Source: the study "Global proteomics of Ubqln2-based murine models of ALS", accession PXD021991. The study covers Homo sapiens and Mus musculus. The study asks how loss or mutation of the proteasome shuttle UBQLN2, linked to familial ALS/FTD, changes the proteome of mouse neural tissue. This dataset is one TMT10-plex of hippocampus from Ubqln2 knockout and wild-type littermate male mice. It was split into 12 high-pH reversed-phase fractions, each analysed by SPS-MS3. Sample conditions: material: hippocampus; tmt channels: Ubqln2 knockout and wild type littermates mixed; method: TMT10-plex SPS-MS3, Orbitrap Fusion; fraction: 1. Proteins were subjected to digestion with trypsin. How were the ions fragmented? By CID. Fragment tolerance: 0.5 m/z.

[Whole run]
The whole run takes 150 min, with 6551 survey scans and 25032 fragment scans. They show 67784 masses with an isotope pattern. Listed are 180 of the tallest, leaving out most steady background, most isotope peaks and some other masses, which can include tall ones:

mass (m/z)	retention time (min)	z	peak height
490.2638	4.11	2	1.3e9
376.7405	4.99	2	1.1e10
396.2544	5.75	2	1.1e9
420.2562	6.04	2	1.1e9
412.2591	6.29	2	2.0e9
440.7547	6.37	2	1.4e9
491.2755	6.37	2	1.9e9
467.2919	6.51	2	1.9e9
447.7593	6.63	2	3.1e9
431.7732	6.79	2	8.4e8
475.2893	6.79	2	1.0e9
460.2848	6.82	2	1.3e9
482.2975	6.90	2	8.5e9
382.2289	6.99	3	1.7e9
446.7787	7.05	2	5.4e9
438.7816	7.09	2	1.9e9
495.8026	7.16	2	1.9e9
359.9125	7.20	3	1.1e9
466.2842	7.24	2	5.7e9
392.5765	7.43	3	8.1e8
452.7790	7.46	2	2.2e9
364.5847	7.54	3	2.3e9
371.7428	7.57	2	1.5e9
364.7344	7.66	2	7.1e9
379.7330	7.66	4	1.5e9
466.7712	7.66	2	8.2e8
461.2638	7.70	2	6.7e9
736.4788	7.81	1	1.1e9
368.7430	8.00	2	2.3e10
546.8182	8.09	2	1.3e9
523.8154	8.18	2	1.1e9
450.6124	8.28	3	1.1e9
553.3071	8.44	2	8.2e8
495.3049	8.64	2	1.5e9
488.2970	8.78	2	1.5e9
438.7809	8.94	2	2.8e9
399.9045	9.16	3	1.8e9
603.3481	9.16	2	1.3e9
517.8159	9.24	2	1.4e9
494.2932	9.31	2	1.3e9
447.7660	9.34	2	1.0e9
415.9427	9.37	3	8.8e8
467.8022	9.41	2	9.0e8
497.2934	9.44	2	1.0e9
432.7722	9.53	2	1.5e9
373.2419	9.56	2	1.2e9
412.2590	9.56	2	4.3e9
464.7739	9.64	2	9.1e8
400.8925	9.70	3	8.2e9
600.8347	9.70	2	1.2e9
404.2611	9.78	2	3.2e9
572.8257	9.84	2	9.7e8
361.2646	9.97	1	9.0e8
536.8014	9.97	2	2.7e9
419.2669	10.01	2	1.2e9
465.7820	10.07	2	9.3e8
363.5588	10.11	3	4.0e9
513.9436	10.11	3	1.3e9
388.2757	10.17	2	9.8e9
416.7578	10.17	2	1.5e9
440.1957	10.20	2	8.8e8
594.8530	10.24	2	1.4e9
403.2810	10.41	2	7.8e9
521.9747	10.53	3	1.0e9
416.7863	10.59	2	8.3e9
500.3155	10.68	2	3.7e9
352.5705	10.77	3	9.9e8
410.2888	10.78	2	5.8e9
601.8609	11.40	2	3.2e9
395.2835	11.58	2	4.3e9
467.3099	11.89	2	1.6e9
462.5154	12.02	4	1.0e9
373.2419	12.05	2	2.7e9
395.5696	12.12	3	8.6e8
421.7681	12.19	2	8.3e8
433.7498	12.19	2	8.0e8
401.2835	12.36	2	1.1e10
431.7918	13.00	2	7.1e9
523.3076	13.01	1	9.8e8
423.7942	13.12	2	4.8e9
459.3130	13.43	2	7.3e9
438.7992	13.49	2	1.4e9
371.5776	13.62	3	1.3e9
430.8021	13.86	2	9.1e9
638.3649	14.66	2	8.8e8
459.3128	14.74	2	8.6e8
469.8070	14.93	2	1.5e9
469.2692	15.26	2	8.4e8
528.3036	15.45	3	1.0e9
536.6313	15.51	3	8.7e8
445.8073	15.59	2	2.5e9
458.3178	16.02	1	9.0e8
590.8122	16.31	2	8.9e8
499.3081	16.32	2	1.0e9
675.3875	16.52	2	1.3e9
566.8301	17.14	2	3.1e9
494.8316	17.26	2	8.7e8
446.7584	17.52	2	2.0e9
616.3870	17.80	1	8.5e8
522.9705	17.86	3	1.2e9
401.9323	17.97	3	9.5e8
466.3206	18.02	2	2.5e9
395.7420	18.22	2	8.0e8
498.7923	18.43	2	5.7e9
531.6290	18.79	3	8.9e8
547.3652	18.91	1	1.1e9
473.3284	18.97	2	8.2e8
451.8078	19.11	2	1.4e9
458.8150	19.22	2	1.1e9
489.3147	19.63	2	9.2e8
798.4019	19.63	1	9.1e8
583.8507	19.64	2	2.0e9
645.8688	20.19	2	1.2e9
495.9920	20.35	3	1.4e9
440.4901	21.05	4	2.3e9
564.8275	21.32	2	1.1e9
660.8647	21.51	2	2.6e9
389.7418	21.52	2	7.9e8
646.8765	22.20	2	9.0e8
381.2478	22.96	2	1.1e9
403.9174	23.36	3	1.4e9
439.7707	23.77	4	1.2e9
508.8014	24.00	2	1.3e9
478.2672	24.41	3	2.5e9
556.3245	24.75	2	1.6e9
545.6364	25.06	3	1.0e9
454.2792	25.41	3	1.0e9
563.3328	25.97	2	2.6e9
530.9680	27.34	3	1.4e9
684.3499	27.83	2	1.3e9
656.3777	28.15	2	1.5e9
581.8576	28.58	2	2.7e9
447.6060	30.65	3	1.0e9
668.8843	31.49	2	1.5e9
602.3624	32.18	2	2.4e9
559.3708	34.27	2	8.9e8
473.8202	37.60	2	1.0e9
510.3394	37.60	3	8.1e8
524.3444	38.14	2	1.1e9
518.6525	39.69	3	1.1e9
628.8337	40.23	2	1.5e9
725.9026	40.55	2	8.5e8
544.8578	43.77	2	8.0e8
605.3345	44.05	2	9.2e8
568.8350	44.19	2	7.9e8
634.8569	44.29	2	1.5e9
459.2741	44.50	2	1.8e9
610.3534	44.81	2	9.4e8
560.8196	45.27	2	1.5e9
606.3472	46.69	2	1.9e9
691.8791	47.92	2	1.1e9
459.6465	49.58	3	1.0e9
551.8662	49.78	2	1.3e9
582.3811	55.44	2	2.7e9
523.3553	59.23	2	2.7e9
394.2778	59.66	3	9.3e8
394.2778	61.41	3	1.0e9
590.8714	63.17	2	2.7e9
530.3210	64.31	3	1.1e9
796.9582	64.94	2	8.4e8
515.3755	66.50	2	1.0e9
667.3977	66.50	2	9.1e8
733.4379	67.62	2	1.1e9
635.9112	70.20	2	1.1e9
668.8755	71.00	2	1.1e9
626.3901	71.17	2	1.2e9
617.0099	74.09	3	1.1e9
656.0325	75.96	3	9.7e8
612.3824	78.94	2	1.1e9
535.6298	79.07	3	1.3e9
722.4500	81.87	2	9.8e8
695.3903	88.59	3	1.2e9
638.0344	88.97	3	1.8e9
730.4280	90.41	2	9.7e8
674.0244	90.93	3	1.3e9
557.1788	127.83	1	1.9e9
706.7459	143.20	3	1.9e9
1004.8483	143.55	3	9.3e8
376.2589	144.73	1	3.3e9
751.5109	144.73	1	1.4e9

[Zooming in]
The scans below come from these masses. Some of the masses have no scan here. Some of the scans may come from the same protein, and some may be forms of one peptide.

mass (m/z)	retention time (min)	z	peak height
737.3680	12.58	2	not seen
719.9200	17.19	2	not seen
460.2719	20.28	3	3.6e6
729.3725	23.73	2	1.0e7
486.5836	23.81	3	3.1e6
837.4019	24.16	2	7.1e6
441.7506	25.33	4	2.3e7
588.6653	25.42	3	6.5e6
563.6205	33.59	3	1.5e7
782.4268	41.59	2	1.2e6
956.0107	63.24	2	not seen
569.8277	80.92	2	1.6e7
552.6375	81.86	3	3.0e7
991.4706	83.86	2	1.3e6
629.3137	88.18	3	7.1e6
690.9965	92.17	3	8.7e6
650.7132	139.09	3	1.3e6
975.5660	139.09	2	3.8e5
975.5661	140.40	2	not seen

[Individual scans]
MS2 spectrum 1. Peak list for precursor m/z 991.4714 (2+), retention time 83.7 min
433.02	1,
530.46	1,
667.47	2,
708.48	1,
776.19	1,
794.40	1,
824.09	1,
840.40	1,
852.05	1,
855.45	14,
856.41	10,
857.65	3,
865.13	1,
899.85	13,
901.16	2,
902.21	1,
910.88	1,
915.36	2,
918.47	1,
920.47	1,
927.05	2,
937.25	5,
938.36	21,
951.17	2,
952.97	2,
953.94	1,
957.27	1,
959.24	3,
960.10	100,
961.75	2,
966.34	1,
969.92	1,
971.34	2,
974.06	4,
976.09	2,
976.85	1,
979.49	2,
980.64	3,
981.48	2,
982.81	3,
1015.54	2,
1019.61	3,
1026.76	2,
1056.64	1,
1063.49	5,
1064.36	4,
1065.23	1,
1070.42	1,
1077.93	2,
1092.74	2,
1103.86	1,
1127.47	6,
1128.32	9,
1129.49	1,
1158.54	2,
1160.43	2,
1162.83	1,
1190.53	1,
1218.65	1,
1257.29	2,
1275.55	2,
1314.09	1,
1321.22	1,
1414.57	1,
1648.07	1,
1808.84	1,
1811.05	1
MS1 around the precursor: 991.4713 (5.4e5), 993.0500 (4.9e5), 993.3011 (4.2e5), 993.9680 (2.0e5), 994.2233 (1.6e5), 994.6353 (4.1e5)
Proposed peptides: no peptide assigned

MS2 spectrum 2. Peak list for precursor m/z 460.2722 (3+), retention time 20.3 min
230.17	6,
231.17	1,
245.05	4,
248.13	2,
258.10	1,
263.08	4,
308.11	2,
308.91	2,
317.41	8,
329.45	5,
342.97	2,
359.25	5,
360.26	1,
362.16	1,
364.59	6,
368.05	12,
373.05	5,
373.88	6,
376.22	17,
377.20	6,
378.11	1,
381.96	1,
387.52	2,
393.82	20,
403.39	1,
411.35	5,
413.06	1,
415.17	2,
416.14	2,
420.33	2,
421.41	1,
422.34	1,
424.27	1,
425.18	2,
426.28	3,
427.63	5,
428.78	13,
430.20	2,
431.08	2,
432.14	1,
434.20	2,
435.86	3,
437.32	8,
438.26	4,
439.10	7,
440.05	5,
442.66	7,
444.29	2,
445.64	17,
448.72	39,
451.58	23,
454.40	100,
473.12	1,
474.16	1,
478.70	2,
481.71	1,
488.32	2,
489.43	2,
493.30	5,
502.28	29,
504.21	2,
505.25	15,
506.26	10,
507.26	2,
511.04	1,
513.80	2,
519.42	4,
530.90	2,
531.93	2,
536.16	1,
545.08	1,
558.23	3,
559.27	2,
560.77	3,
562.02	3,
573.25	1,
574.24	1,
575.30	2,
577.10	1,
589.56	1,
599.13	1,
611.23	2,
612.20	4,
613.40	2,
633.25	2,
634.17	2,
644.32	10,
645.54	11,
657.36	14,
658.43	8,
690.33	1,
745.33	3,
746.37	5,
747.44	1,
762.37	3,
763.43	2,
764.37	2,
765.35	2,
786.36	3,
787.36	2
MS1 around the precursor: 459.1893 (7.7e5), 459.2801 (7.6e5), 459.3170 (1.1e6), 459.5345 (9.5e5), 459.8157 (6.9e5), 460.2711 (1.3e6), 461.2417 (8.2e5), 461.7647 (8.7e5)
Proposed peptides: {"(tmt)-FAGQIQEK(tmt)": 0.70, "other": 0.30}
Protein: Protein FAM83A (Fam83a, Q8K2P2), if the peptide is right
Identified fragments: b4^2 or y3^2 at 317.41; y1-17 at 359.25; y1-17 M+1 at 360.26; y1 at 376.22; b6-18^2 or y5-18^2 at 428.78; b2-18 at 430.20; prec-18^3 at 454.40; b7^2 or y7^2 at 502.28; y2 or b3 at 505.25

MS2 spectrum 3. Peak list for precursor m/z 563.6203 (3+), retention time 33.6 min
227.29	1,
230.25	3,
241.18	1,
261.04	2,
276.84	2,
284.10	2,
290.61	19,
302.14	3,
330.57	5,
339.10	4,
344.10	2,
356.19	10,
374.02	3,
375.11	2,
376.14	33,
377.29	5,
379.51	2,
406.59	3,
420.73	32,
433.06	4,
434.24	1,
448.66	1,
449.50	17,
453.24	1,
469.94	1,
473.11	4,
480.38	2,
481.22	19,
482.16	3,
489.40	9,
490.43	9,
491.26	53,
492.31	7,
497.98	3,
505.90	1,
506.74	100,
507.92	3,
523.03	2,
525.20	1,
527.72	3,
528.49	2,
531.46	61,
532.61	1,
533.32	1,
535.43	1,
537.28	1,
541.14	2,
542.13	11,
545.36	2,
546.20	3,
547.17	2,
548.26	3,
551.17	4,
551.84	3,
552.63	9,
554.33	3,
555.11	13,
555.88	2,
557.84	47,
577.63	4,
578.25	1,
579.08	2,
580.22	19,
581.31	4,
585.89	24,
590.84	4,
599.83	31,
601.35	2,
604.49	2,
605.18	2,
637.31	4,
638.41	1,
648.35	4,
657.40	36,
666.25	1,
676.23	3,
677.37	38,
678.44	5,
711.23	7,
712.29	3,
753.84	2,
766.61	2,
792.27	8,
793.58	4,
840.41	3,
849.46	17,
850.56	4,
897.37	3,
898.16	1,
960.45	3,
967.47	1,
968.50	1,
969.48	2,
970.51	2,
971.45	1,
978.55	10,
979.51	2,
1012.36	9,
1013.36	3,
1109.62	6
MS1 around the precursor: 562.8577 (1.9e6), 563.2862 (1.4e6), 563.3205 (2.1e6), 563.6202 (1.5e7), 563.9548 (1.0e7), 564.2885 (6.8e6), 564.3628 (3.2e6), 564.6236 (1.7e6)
Proposed peptides: {"(tmt)-NHVMEGDWDK(tmt)": 0.99}
Protein: WD repeat-containing protein 26 (Wdr26, Q8C6G8)
Identified fragments: b3^2 at 290.61; b4^2 at 356.19; y1 at 376.14; y1 M+1 at 377.29; b5^2 at 420.73; b6^2 or y9^3 at 449.50; b2 at 481.22; b2 M+1 at 482.16; y2 at 491.26; y2 M+1 at 492.31; b7^2 at 506.74; y7^2 at 555.11; prec-18^3 at 557.84; b3 at 580.22; b3 M+1 at 581.31; b8^2 at 599.83; b9^2 at 657.40; y3 at 677.37; y3 M+1 at 678.44; b4 at 711.23; b4 M+1 at 712.29; y4 at 792.27; b5 at 840.41; y5 at 849.46; y5 M+1 at 850.56; b6 at 897.37; y6 at 978.55; y6 M+1 at 979.51; b7 at 1012.36; b7 M+1 at 1013.36; y7 at 1109.62

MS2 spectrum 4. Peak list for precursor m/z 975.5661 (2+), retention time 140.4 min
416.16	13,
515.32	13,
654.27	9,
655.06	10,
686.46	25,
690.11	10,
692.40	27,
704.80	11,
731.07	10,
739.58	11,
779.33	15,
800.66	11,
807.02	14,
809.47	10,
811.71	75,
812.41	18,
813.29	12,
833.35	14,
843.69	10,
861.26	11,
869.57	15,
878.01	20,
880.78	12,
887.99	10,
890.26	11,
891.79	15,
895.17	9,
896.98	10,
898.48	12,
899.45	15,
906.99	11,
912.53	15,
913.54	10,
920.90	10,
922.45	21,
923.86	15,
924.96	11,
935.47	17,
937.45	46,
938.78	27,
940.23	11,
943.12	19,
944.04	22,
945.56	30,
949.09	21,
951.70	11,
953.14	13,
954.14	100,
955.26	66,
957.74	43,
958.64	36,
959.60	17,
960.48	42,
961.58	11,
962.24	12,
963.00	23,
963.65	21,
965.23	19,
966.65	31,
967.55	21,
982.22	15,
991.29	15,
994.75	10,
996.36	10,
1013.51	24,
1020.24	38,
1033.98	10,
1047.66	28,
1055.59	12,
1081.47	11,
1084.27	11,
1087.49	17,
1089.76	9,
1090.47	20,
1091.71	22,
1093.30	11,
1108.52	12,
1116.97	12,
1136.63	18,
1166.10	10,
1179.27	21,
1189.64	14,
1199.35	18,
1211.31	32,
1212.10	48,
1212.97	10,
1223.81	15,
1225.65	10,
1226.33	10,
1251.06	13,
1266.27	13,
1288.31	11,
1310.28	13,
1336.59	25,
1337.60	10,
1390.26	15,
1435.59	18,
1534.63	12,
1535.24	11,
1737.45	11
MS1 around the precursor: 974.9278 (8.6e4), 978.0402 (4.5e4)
Proposed peptides: {"(tmt)-SVVVNGIDLLENVPPR": 0.90}
Protein: Coronin-2B (Coro2b, Q8BH44)
Identified fragments: b2 at 416.16; b3 at 515.32; b7 at 898.48; y8 at 937.45; prec-18^2 at 966.65; b8 at 1013.51; b9-18 at 1108.52; y12 at 1336.59; y12 M+1 at 1337.60; y13 at 1435.59; y14 at 1534.63

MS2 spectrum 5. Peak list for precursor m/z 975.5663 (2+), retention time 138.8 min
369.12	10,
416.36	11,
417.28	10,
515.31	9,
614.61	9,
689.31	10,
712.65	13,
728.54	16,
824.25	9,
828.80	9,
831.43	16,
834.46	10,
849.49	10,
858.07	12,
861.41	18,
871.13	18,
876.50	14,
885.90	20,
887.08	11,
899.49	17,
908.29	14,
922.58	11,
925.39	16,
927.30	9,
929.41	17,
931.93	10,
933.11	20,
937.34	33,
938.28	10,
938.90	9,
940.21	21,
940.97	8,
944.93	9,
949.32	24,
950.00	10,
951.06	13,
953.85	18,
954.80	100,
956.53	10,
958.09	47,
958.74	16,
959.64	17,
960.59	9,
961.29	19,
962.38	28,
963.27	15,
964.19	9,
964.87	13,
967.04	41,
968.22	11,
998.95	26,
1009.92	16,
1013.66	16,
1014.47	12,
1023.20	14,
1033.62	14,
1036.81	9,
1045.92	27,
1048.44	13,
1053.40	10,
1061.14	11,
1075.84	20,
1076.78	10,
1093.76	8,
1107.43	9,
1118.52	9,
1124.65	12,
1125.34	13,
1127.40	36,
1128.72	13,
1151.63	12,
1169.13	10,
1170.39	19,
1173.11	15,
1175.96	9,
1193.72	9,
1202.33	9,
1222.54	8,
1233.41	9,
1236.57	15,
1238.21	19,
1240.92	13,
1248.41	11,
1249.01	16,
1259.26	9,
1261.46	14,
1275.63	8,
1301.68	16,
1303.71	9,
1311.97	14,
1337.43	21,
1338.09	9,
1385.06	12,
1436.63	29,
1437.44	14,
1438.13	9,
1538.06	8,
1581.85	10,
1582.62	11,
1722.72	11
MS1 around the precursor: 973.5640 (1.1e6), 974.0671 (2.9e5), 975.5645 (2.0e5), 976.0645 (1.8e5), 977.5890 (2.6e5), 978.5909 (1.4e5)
The same precursor as scan 4, but 2 min earlier. The peaks in common include that scan's b2, b3, b8 and y8.
Proposed peptides: {"(tmt)-SVVVNGIDLLENVPPR": 0.90}
Protein: Coronin-2B (Coro2b, Q8BH44)
Identified fragments: y3 at 369.12; b2 at 416.36; b3 at 515.31; b5 at 728.54; y8 at 937.34; y8 M+1 at 938.28; prec-18^2 at 967.04; b8 at 1013.66; b8 M+1 at 1014.47; y11 at 1222.54; b13 at 1581.85

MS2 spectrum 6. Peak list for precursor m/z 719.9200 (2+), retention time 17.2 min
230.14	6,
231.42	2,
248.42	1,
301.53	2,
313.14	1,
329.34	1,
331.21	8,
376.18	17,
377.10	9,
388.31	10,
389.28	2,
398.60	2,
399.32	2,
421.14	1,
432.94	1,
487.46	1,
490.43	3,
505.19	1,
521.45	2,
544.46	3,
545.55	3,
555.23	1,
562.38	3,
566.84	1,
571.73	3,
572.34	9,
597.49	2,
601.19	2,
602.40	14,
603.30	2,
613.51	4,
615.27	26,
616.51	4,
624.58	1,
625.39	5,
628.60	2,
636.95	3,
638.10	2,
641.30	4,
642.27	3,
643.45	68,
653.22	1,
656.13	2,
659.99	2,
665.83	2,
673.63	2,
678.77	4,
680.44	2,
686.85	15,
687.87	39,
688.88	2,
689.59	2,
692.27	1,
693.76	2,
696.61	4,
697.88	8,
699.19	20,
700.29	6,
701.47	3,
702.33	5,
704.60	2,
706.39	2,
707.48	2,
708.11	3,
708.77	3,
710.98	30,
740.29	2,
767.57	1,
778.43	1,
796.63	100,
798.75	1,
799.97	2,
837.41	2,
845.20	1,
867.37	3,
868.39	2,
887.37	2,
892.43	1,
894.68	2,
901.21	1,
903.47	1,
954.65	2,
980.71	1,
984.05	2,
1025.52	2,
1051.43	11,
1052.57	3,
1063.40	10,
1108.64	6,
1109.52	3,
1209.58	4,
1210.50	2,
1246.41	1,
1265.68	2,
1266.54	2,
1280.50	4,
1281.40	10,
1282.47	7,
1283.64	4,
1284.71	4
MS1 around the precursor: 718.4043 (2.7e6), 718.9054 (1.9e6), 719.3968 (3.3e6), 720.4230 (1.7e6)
Proposed peptides: {"(tmt)-TGPSAPPPEK(tmt)": 0.99}
Protein: Potassium channel subfamily K member 4 (Kcnk4, O88454)
Identified fragments: b1 at 331.21; y1 at 376.18; b2 at 388.31; b2 M+1 at 389.28; a4 at 544.46; b4 at 572.34; y3 at 602.40; y3 M+1 at 603.30; a5 at 615.27; b5-18 at 625.39; b5 at 643.45; y4 at 699.19; y4 M+1 at 700.29; prec-18^2 at 710.98; b6 at 740.29; y5 at 796.63; y8 at 1051.43; y8 M+1 at 1052.57; b9 at 1063.40; y9 at 1108.64; y9 M+1 at 1109.52

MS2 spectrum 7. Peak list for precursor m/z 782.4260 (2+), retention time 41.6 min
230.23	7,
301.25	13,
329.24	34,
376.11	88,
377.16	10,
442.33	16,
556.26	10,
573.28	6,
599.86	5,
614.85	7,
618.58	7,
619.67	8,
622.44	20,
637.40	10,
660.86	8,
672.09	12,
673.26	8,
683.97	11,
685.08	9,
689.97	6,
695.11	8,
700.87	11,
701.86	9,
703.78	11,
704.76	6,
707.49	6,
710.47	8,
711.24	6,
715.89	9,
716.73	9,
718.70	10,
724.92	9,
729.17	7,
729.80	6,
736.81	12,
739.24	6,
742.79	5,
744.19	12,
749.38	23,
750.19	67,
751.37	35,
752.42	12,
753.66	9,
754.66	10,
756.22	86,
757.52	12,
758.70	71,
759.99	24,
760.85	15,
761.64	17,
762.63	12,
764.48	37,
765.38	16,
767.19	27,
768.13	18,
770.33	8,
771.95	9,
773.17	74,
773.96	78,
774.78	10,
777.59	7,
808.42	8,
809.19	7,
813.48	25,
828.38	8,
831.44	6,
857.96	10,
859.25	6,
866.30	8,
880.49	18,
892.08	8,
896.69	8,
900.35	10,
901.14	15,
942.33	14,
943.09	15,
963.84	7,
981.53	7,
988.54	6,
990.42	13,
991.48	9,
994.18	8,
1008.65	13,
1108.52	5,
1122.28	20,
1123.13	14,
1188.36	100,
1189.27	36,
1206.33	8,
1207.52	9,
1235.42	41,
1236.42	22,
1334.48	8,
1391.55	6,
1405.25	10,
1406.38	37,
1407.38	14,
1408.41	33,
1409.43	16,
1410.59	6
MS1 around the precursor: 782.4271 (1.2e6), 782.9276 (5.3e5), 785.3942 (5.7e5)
Proposed peptides: {"(tmt)-VLNQEEMDK(tmt)": 0.99}
Protein: Caspase-1 (Casp1, P29452)
Identified fragments: a1 at 301.25; b1 at 329.24; y1 or y4^2 at 376.11; b2 at 442.33; b3 at 556.26; y8^2 at 618.58; y3 at 622.44; y4 at 751.37; y4 M+1 at 752.42; prec-18^2 at 773.17; b5 at 813.48; y5 at 880.49; b6 at 942.33; y6-18 at 990.42; y6-18 M+1 at 991.48; y6 at 1008.65; y7 at 1122.28; y7 M+1 at 1123.13; b8 at 1188.36; b8 M+1 at 1189.27; y8 at 1235.42; y8 M+1 at 1236.42

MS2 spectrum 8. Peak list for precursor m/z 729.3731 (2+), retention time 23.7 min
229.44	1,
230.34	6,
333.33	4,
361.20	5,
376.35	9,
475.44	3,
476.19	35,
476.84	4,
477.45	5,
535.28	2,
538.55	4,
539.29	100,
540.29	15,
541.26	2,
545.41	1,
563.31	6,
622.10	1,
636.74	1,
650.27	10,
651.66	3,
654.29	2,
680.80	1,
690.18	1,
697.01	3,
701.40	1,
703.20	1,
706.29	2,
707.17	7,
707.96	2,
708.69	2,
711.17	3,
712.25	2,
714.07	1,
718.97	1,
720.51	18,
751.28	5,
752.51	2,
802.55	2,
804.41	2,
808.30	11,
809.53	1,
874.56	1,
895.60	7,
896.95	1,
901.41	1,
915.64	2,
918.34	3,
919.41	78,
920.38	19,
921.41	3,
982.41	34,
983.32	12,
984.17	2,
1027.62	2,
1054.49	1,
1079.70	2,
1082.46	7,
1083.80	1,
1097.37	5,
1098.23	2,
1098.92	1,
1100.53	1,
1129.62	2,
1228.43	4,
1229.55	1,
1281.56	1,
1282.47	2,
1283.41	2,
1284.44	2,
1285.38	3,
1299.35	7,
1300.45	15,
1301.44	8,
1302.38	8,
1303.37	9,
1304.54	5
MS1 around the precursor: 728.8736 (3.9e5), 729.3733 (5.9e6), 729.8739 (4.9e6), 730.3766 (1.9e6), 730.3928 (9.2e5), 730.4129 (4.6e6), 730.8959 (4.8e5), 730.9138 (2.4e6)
Proposed peptides: {"(tmt)-MDSSGPDYK(tmt)": 0.99}
Protein: Membrane-associated guanylate kinase, WW and PDZ domain-containing protein 2 (Magi2, Q9WVQ1)
Identified fragments: a1 at 333.33; b1 at 361.20; y1 or y4^2 at 376.35; b2 at 476.19; a3 at 535.28; y2 at 539.29; y2 M+1 at 540.29; b3 at 563.31; b4 at 650.27; b5 at 707.17; prec-18^2 at 720.51; y4 at 751.28; y5 at 808.30; y6 at 895.60; b7 at 919.41; b7 M+1 at 920.38; y7 at 982.41; y7 M+1 at 983.32; b8 at 1082.46; y8 at 1097.37; y8 M+1 at 1098.23

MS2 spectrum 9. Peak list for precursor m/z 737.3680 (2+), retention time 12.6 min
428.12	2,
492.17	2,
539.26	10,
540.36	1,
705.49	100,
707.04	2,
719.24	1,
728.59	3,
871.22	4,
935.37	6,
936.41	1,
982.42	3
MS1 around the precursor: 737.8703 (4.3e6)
Against scan 8, the neutral mass is about 15.99 Da heavier. The peaks in common include that scan's y2 and y7. Shifted by that mass: that scan's b2 to 492.17, b7 to 935.37.
Proposed peptides: {"(tmt)-M(ox)DSSGPDYK(tmt)": 0.90}
Protein: Membrane-associated guanylate kinase, WW and PDZ domain-containing protein 2 (Magi2, Q9WVQ1)
Identified fragments: b2 at 492.17; y2 at 539.26; y2 M+1 at 540.36; b5-18 at 705.49; prec-18^2 at 728.59; b7 at 935.37; b7 M+1 at 936.41; y7 at 982.42

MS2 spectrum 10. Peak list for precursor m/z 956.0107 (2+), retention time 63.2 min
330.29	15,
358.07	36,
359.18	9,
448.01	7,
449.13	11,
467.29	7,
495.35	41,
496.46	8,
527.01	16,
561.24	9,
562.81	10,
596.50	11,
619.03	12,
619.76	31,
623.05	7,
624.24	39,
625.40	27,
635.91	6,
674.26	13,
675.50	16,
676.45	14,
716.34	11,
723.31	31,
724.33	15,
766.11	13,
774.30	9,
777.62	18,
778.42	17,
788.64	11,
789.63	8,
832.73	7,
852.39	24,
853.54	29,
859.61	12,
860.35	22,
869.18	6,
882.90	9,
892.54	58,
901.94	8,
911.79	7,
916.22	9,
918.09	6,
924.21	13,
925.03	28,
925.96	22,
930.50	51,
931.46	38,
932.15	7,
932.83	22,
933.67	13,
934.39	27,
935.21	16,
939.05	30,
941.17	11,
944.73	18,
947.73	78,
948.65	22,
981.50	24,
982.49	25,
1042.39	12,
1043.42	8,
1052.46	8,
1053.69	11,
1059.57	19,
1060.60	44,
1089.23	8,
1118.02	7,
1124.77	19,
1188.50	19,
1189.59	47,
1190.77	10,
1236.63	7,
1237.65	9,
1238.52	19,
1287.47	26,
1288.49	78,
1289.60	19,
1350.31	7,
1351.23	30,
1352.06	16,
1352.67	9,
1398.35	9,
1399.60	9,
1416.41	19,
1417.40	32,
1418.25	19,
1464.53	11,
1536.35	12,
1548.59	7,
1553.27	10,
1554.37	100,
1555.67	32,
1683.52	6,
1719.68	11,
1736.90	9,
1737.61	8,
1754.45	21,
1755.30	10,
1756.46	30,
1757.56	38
Proposed peptides: {"(tmt)-QHEVEEAANILTATR": 0.99}
Protein: Arf-GAP with coiled-coil, ANK repeat and PH domain-containing protein 2 (Acap2, Q6ZQK5)
Identified fragments: a1 at 330.29; b1 at 358.07; b1 M+1 at 359.18; y4 at 448.01; a2 at 467.29; b2 at 495.35; b2 M+1 at 496.46; y5 at 561.24; b3 at 624.24; y6 at 674.26; b4 at 723.31; b4 M+1 at 724.33; y14^2 at 777.62; b5 at 852.39; y8 at 859.61; y9 at 930.50; y9 M+1 at 931.46; b6 at 981.50; y10-17 at 1042.39; y10-17 M+1 at 1043.42; b7 at 1052.46; y10 at 1059.57; y11 at 1188.50; b9 at 1237.65; y12 at 1287.47; y13-17 at 1399.60; y13 at 1416.41; b14 at 1736.90

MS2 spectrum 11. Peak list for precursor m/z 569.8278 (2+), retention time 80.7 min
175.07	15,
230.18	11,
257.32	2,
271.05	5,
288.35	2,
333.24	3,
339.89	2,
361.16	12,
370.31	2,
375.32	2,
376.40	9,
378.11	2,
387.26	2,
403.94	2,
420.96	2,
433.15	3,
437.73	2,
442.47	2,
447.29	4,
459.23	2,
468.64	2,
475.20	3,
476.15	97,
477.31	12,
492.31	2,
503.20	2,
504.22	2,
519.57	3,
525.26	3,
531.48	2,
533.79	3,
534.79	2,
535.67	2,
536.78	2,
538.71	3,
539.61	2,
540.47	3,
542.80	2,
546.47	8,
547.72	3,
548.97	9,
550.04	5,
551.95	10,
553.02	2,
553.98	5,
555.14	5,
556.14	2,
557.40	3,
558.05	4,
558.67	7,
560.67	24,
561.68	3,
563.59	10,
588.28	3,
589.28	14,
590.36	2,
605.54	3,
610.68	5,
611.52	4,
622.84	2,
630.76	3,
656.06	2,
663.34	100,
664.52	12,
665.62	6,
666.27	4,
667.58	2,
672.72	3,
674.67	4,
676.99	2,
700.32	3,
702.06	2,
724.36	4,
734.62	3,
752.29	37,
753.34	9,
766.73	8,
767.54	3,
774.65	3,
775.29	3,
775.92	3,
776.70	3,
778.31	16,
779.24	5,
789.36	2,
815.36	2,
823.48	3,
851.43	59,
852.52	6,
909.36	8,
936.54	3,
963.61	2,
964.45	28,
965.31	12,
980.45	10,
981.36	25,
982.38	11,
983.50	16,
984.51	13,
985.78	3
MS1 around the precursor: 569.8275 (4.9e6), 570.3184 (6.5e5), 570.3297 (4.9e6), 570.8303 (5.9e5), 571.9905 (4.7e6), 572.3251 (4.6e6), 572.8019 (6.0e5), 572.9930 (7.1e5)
Proposed peptides: {"(tmt)-MDLYVLR": 0.99}
Protein: Membrane-associated guanylate kinase, WW and PDZ domain-containing protein 2 (Magi2, Q9WVQ1) (or a close relative)
Identified fragments: y1 at 175.07; a1 at 333.24; b1 at 361.16; y3 at 387.26; b2 at 476.15; b2 M+1 at 477.31; prec-18^2 at 560.67; b3 at 589.28; b3 M+1 at 590.36; y5 at 663.34; y5 M+1 at 664.52; a4 at 724.36; b4 at 752.29; b4 M+1 at 753.34; y6 at 778.31; y6 M+1 at 779.24; b5 at 851.43; b5 M+1 at 852.52; b6 at 964.45; b6 M+1 at 965.31

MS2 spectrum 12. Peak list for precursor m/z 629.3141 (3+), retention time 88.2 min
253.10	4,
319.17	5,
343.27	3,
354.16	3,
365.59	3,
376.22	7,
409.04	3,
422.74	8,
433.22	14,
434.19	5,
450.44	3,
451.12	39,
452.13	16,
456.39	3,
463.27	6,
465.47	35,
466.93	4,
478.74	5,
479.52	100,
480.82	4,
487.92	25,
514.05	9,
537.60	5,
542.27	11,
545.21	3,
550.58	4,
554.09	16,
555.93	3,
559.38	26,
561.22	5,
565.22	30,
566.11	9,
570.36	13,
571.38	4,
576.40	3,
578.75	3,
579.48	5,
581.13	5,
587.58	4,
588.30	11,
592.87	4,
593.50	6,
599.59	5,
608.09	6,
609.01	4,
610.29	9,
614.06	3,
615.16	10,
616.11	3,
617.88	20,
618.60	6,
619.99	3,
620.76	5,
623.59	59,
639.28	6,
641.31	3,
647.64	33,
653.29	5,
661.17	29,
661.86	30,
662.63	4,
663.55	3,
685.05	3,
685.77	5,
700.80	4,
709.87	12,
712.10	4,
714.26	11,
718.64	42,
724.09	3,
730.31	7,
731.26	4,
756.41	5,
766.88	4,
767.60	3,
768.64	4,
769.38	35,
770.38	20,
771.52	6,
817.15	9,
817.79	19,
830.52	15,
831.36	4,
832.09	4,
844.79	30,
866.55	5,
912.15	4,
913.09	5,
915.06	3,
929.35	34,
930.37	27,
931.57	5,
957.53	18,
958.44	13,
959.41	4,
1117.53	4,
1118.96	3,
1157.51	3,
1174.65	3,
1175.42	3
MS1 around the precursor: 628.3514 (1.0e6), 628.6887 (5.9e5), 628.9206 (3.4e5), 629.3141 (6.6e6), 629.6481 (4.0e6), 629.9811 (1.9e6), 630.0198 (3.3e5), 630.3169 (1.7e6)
Proposed peptides: no reliable match

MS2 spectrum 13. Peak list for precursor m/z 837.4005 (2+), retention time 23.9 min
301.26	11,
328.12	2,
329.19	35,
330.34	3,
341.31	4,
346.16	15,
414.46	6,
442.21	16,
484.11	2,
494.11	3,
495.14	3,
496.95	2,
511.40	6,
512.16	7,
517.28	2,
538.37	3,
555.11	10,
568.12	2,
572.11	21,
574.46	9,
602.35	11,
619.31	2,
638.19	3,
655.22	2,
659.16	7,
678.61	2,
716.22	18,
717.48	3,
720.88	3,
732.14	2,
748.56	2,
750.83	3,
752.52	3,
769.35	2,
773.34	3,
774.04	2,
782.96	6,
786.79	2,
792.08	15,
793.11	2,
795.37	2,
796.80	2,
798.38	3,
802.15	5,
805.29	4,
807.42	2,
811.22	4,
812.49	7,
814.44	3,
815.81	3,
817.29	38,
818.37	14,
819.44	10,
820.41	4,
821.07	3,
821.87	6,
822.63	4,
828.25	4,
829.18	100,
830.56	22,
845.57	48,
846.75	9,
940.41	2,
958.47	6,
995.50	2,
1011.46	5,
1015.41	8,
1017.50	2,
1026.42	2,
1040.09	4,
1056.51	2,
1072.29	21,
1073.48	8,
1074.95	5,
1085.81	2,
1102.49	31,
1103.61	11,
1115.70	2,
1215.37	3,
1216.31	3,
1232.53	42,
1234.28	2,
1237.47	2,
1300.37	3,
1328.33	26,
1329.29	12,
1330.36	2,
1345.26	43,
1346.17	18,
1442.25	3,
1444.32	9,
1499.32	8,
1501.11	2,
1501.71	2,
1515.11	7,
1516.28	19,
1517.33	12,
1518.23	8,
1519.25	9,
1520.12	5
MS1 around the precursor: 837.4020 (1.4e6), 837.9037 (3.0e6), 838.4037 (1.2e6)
Proposed peptides: {"(tmt)-VLC(cam)GGEPC(cam)PENGR": 0.99}
Protein: Membrane-associated guanylate kinase, WW and PDZ domain-containing protein 2 (Magi2, Q9WVQ1)
Identified fragments: a1 at 301.26; b1 at 329.19; y3 at 346.16; b2 at 442.21; y5-17 at 555.11; y5 at 572.11; a3 at 574.46; b3 at 602.35; b4 at 659.16; b5 at 716.22; y7-18 at 811.22; y7 at 829.18; b6 at 845.57; b6 M+1 at 846.75; y8-18 at 940.41; y8 at 958.47; y9 at 1015.41; y10 at 1072.29; y10 M+1 at 1073.48; b8 at 1102.49; b8 M+1 at 1103.61; y11-17 at 1215.37; y11 at 1232.53; b10 or y12-17 at 1328.33; y12 at 1345.26; y12 M+1 at 1346.17

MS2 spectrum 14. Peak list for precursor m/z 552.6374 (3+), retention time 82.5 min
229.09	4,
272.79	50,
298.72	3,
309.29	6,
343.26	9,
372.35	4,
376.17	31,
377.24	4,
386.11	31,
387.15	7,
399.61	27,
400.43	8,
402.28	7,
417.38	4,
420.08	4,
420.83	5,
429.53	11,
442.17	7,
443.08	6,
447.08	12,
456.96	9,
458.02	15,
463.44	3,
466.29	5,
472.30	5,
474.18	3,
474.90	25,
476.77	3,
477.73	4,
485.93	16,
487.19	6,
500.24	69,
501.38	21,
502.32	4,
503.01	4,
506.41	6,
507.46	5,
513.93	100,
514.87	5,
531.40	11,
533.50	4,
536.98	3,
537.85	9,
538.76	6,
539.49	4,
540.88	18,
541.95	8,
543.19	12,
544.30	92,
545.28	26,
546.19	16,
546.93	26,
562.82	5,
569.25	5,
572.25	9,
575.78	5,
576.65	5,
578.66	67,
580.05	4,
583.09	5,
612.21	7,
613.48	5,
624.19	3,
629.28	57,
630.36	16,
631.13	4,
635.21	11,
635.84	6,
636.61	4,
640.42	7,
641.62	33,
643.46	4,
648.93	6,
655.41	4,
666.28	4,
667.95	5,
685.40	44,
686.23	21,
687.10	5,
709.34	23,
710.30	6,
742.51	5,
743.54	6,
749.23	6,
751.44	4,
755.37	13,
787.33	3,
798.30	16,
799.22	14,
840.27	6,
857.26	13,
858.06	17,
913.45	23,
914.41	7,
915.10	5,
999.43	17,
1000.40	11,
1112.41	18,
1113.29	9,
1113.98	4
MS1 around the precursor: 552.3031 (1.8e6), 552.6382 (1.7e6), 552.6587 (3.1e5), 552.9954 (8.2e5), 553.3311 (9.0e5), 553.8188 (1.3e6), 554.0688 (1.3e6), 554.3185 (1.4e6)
Proposed peptides: {"(tmt)-GVEGLIDIENPNR via the M+1 peak": 0.90, "(tmt)-AAPC(cam)NDLHATK(tmt)": 0.05}
Protein: 28 kDa heat- and acid-stable phosphoprotein (Pdap1, Q3UHX2)
Identified fragments, assuming the first: y3 at 386.11; y3 M+1 at 387.15; b6^2 at 399.61; y7^2 at 429.53; y8^2 at 485.93; y4 at 500.24; y4 M+1 at 501.38; b8^2 at 513.93; a4 at 544.30; b4 at 572.25; b9^2 at 578.66; y5-17 at 612.21; y5 at 629.28; y5 M+1 at 630.36; y11^2 or b10^2 at 635.21; b5 at 685.40; b5 M+1 at 686.23; y7 at 857.26; b7 at 913.45; b7 M+1 at 914.41

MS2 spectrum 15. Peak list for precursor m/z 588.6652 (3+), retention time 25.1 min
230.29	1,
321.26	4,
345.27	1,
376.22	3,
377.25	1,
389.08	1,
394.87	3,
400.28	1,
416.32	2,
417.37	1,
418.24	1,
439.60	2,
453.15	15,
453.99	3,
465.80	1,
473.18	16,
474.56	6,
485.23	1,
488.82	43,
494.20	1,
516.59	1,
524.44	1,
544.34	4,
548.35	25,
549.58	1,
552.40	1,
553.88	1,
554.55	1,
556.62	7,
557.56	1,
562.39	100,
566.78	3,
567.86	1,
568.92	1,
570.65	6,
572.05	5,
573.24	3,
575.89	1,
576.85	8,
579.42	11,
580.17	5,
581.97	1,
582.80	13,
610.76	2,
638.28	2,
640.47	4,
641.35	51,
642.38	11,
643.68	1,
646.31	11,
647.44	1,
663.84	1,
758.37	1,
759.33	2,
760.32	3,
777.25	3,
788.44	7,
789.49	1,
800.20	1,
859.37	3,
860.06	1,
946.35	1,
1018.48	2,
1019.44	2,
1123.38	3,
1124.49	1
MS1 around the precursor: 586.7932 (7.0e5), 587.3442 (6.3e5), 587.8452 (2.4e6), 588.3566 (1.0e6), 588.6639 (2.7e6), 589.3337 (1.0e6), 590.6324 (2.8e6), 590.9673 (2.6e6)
Proposed peptides: {"(tmt)-HLC(cam)HQAFPAPK(tmt)": 0.99}
Protein: Atlastin-1 (Atl1, Q8BH66)
Identified fragments: y1 at 376.22; y5^2 at 394.87; b5^2 at 453.15; y2 at 473.18; b6^2 at 488.82; y3 at 544.34; b7^2 at 562.39; prec-18^3 at 582.80; b3 at 640.47; y4 at 641.35; y4 M+1 at 642.38; b9^2 at 646.31; b4 at 777.25; y5 at 788.44; y5 M+1 at 789.49; y6 at 859.37; b7 at 1123.38

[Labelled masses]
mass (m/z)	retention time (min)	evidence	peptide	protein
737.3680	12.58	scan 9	(tmt)-M(ox)DSSGPDYK(tmt)	Magi2
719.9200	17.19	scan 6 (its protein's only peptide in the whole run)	(tmt)-TGPSAPPPEK(tmt)	Kcnk4 (rests on one peptide)
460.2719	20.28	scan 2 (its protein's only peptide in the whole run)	(tmt)-FAGQIQEK(tmt) (uncertain)	Fam83a, if the peptide is right (rests on one peptide)
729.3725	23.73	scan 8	(tmt)-MDSSGPDYK(tmt)	Magi2
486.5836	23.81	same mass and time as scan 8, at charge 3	(tmt)-MDSSGPDYK(tmt)	Magi2
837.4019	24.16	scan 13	(tmt)-VLC(cam)GGEPC(cam)PENGR	Magi2
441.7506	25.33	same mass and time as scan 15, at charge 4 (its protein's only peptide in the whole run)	(tmt)-HLC(cam)HQAFPAPK(tmt)	Atl1 (rests on one peptide)
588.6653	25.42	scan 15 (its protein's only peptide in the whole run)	(tmt)-HLC(cam)HQAFPAPK(tmt)	Atl1 (rests on one peptide)
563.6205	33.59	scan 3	(tmt)-NHVMEGDWDK(tmt)	Wdr26
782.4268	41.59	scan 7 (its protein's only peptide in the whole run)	(tmt)-VLNQEEMDK(tmt)	Casp1 (rests on one peptide)
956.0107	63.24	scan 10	(tmt)-QHEVEEAANILTATR	Acap2
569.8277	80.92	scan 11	(tmt)-MDLYVLR	Magi2 (or a close relative)
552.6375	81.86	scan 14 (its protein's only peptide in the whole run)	(tmt)-GVEGLIDIENPNR via the M+1 peak	Pdap1 (rests on one peptide)
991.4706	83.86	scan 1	unknown	-
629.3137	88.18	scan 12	unknown	-
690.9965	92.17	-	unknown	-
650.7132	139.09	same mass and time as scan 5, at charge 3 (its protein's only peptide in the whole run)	(tmt)-SVVVNGIDLLENVPPR	Coro2b (rests on one peptide)
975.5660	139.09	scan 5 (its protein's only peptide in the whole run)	(tmt)-SVVVNGIDLLENVPPR	Coro2b (rests on one peptide)
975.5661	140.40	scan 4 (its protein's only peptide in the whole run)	(tmt)-SVVVNGIDLLENVPPR	Coro2b (rests on one peptide)

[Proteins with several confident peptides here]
- Scans 8, 9, 11 and 13: 3 peptides of Membrane-associated guanylate kinase, WW and PDZ domain-containing protein 2 (Magi2, Q9WVQ1). These scans cover residues 766-774, 861-873 and 1161-1167 of its 1275 residues. 1 of the peptides could also come from a close relative.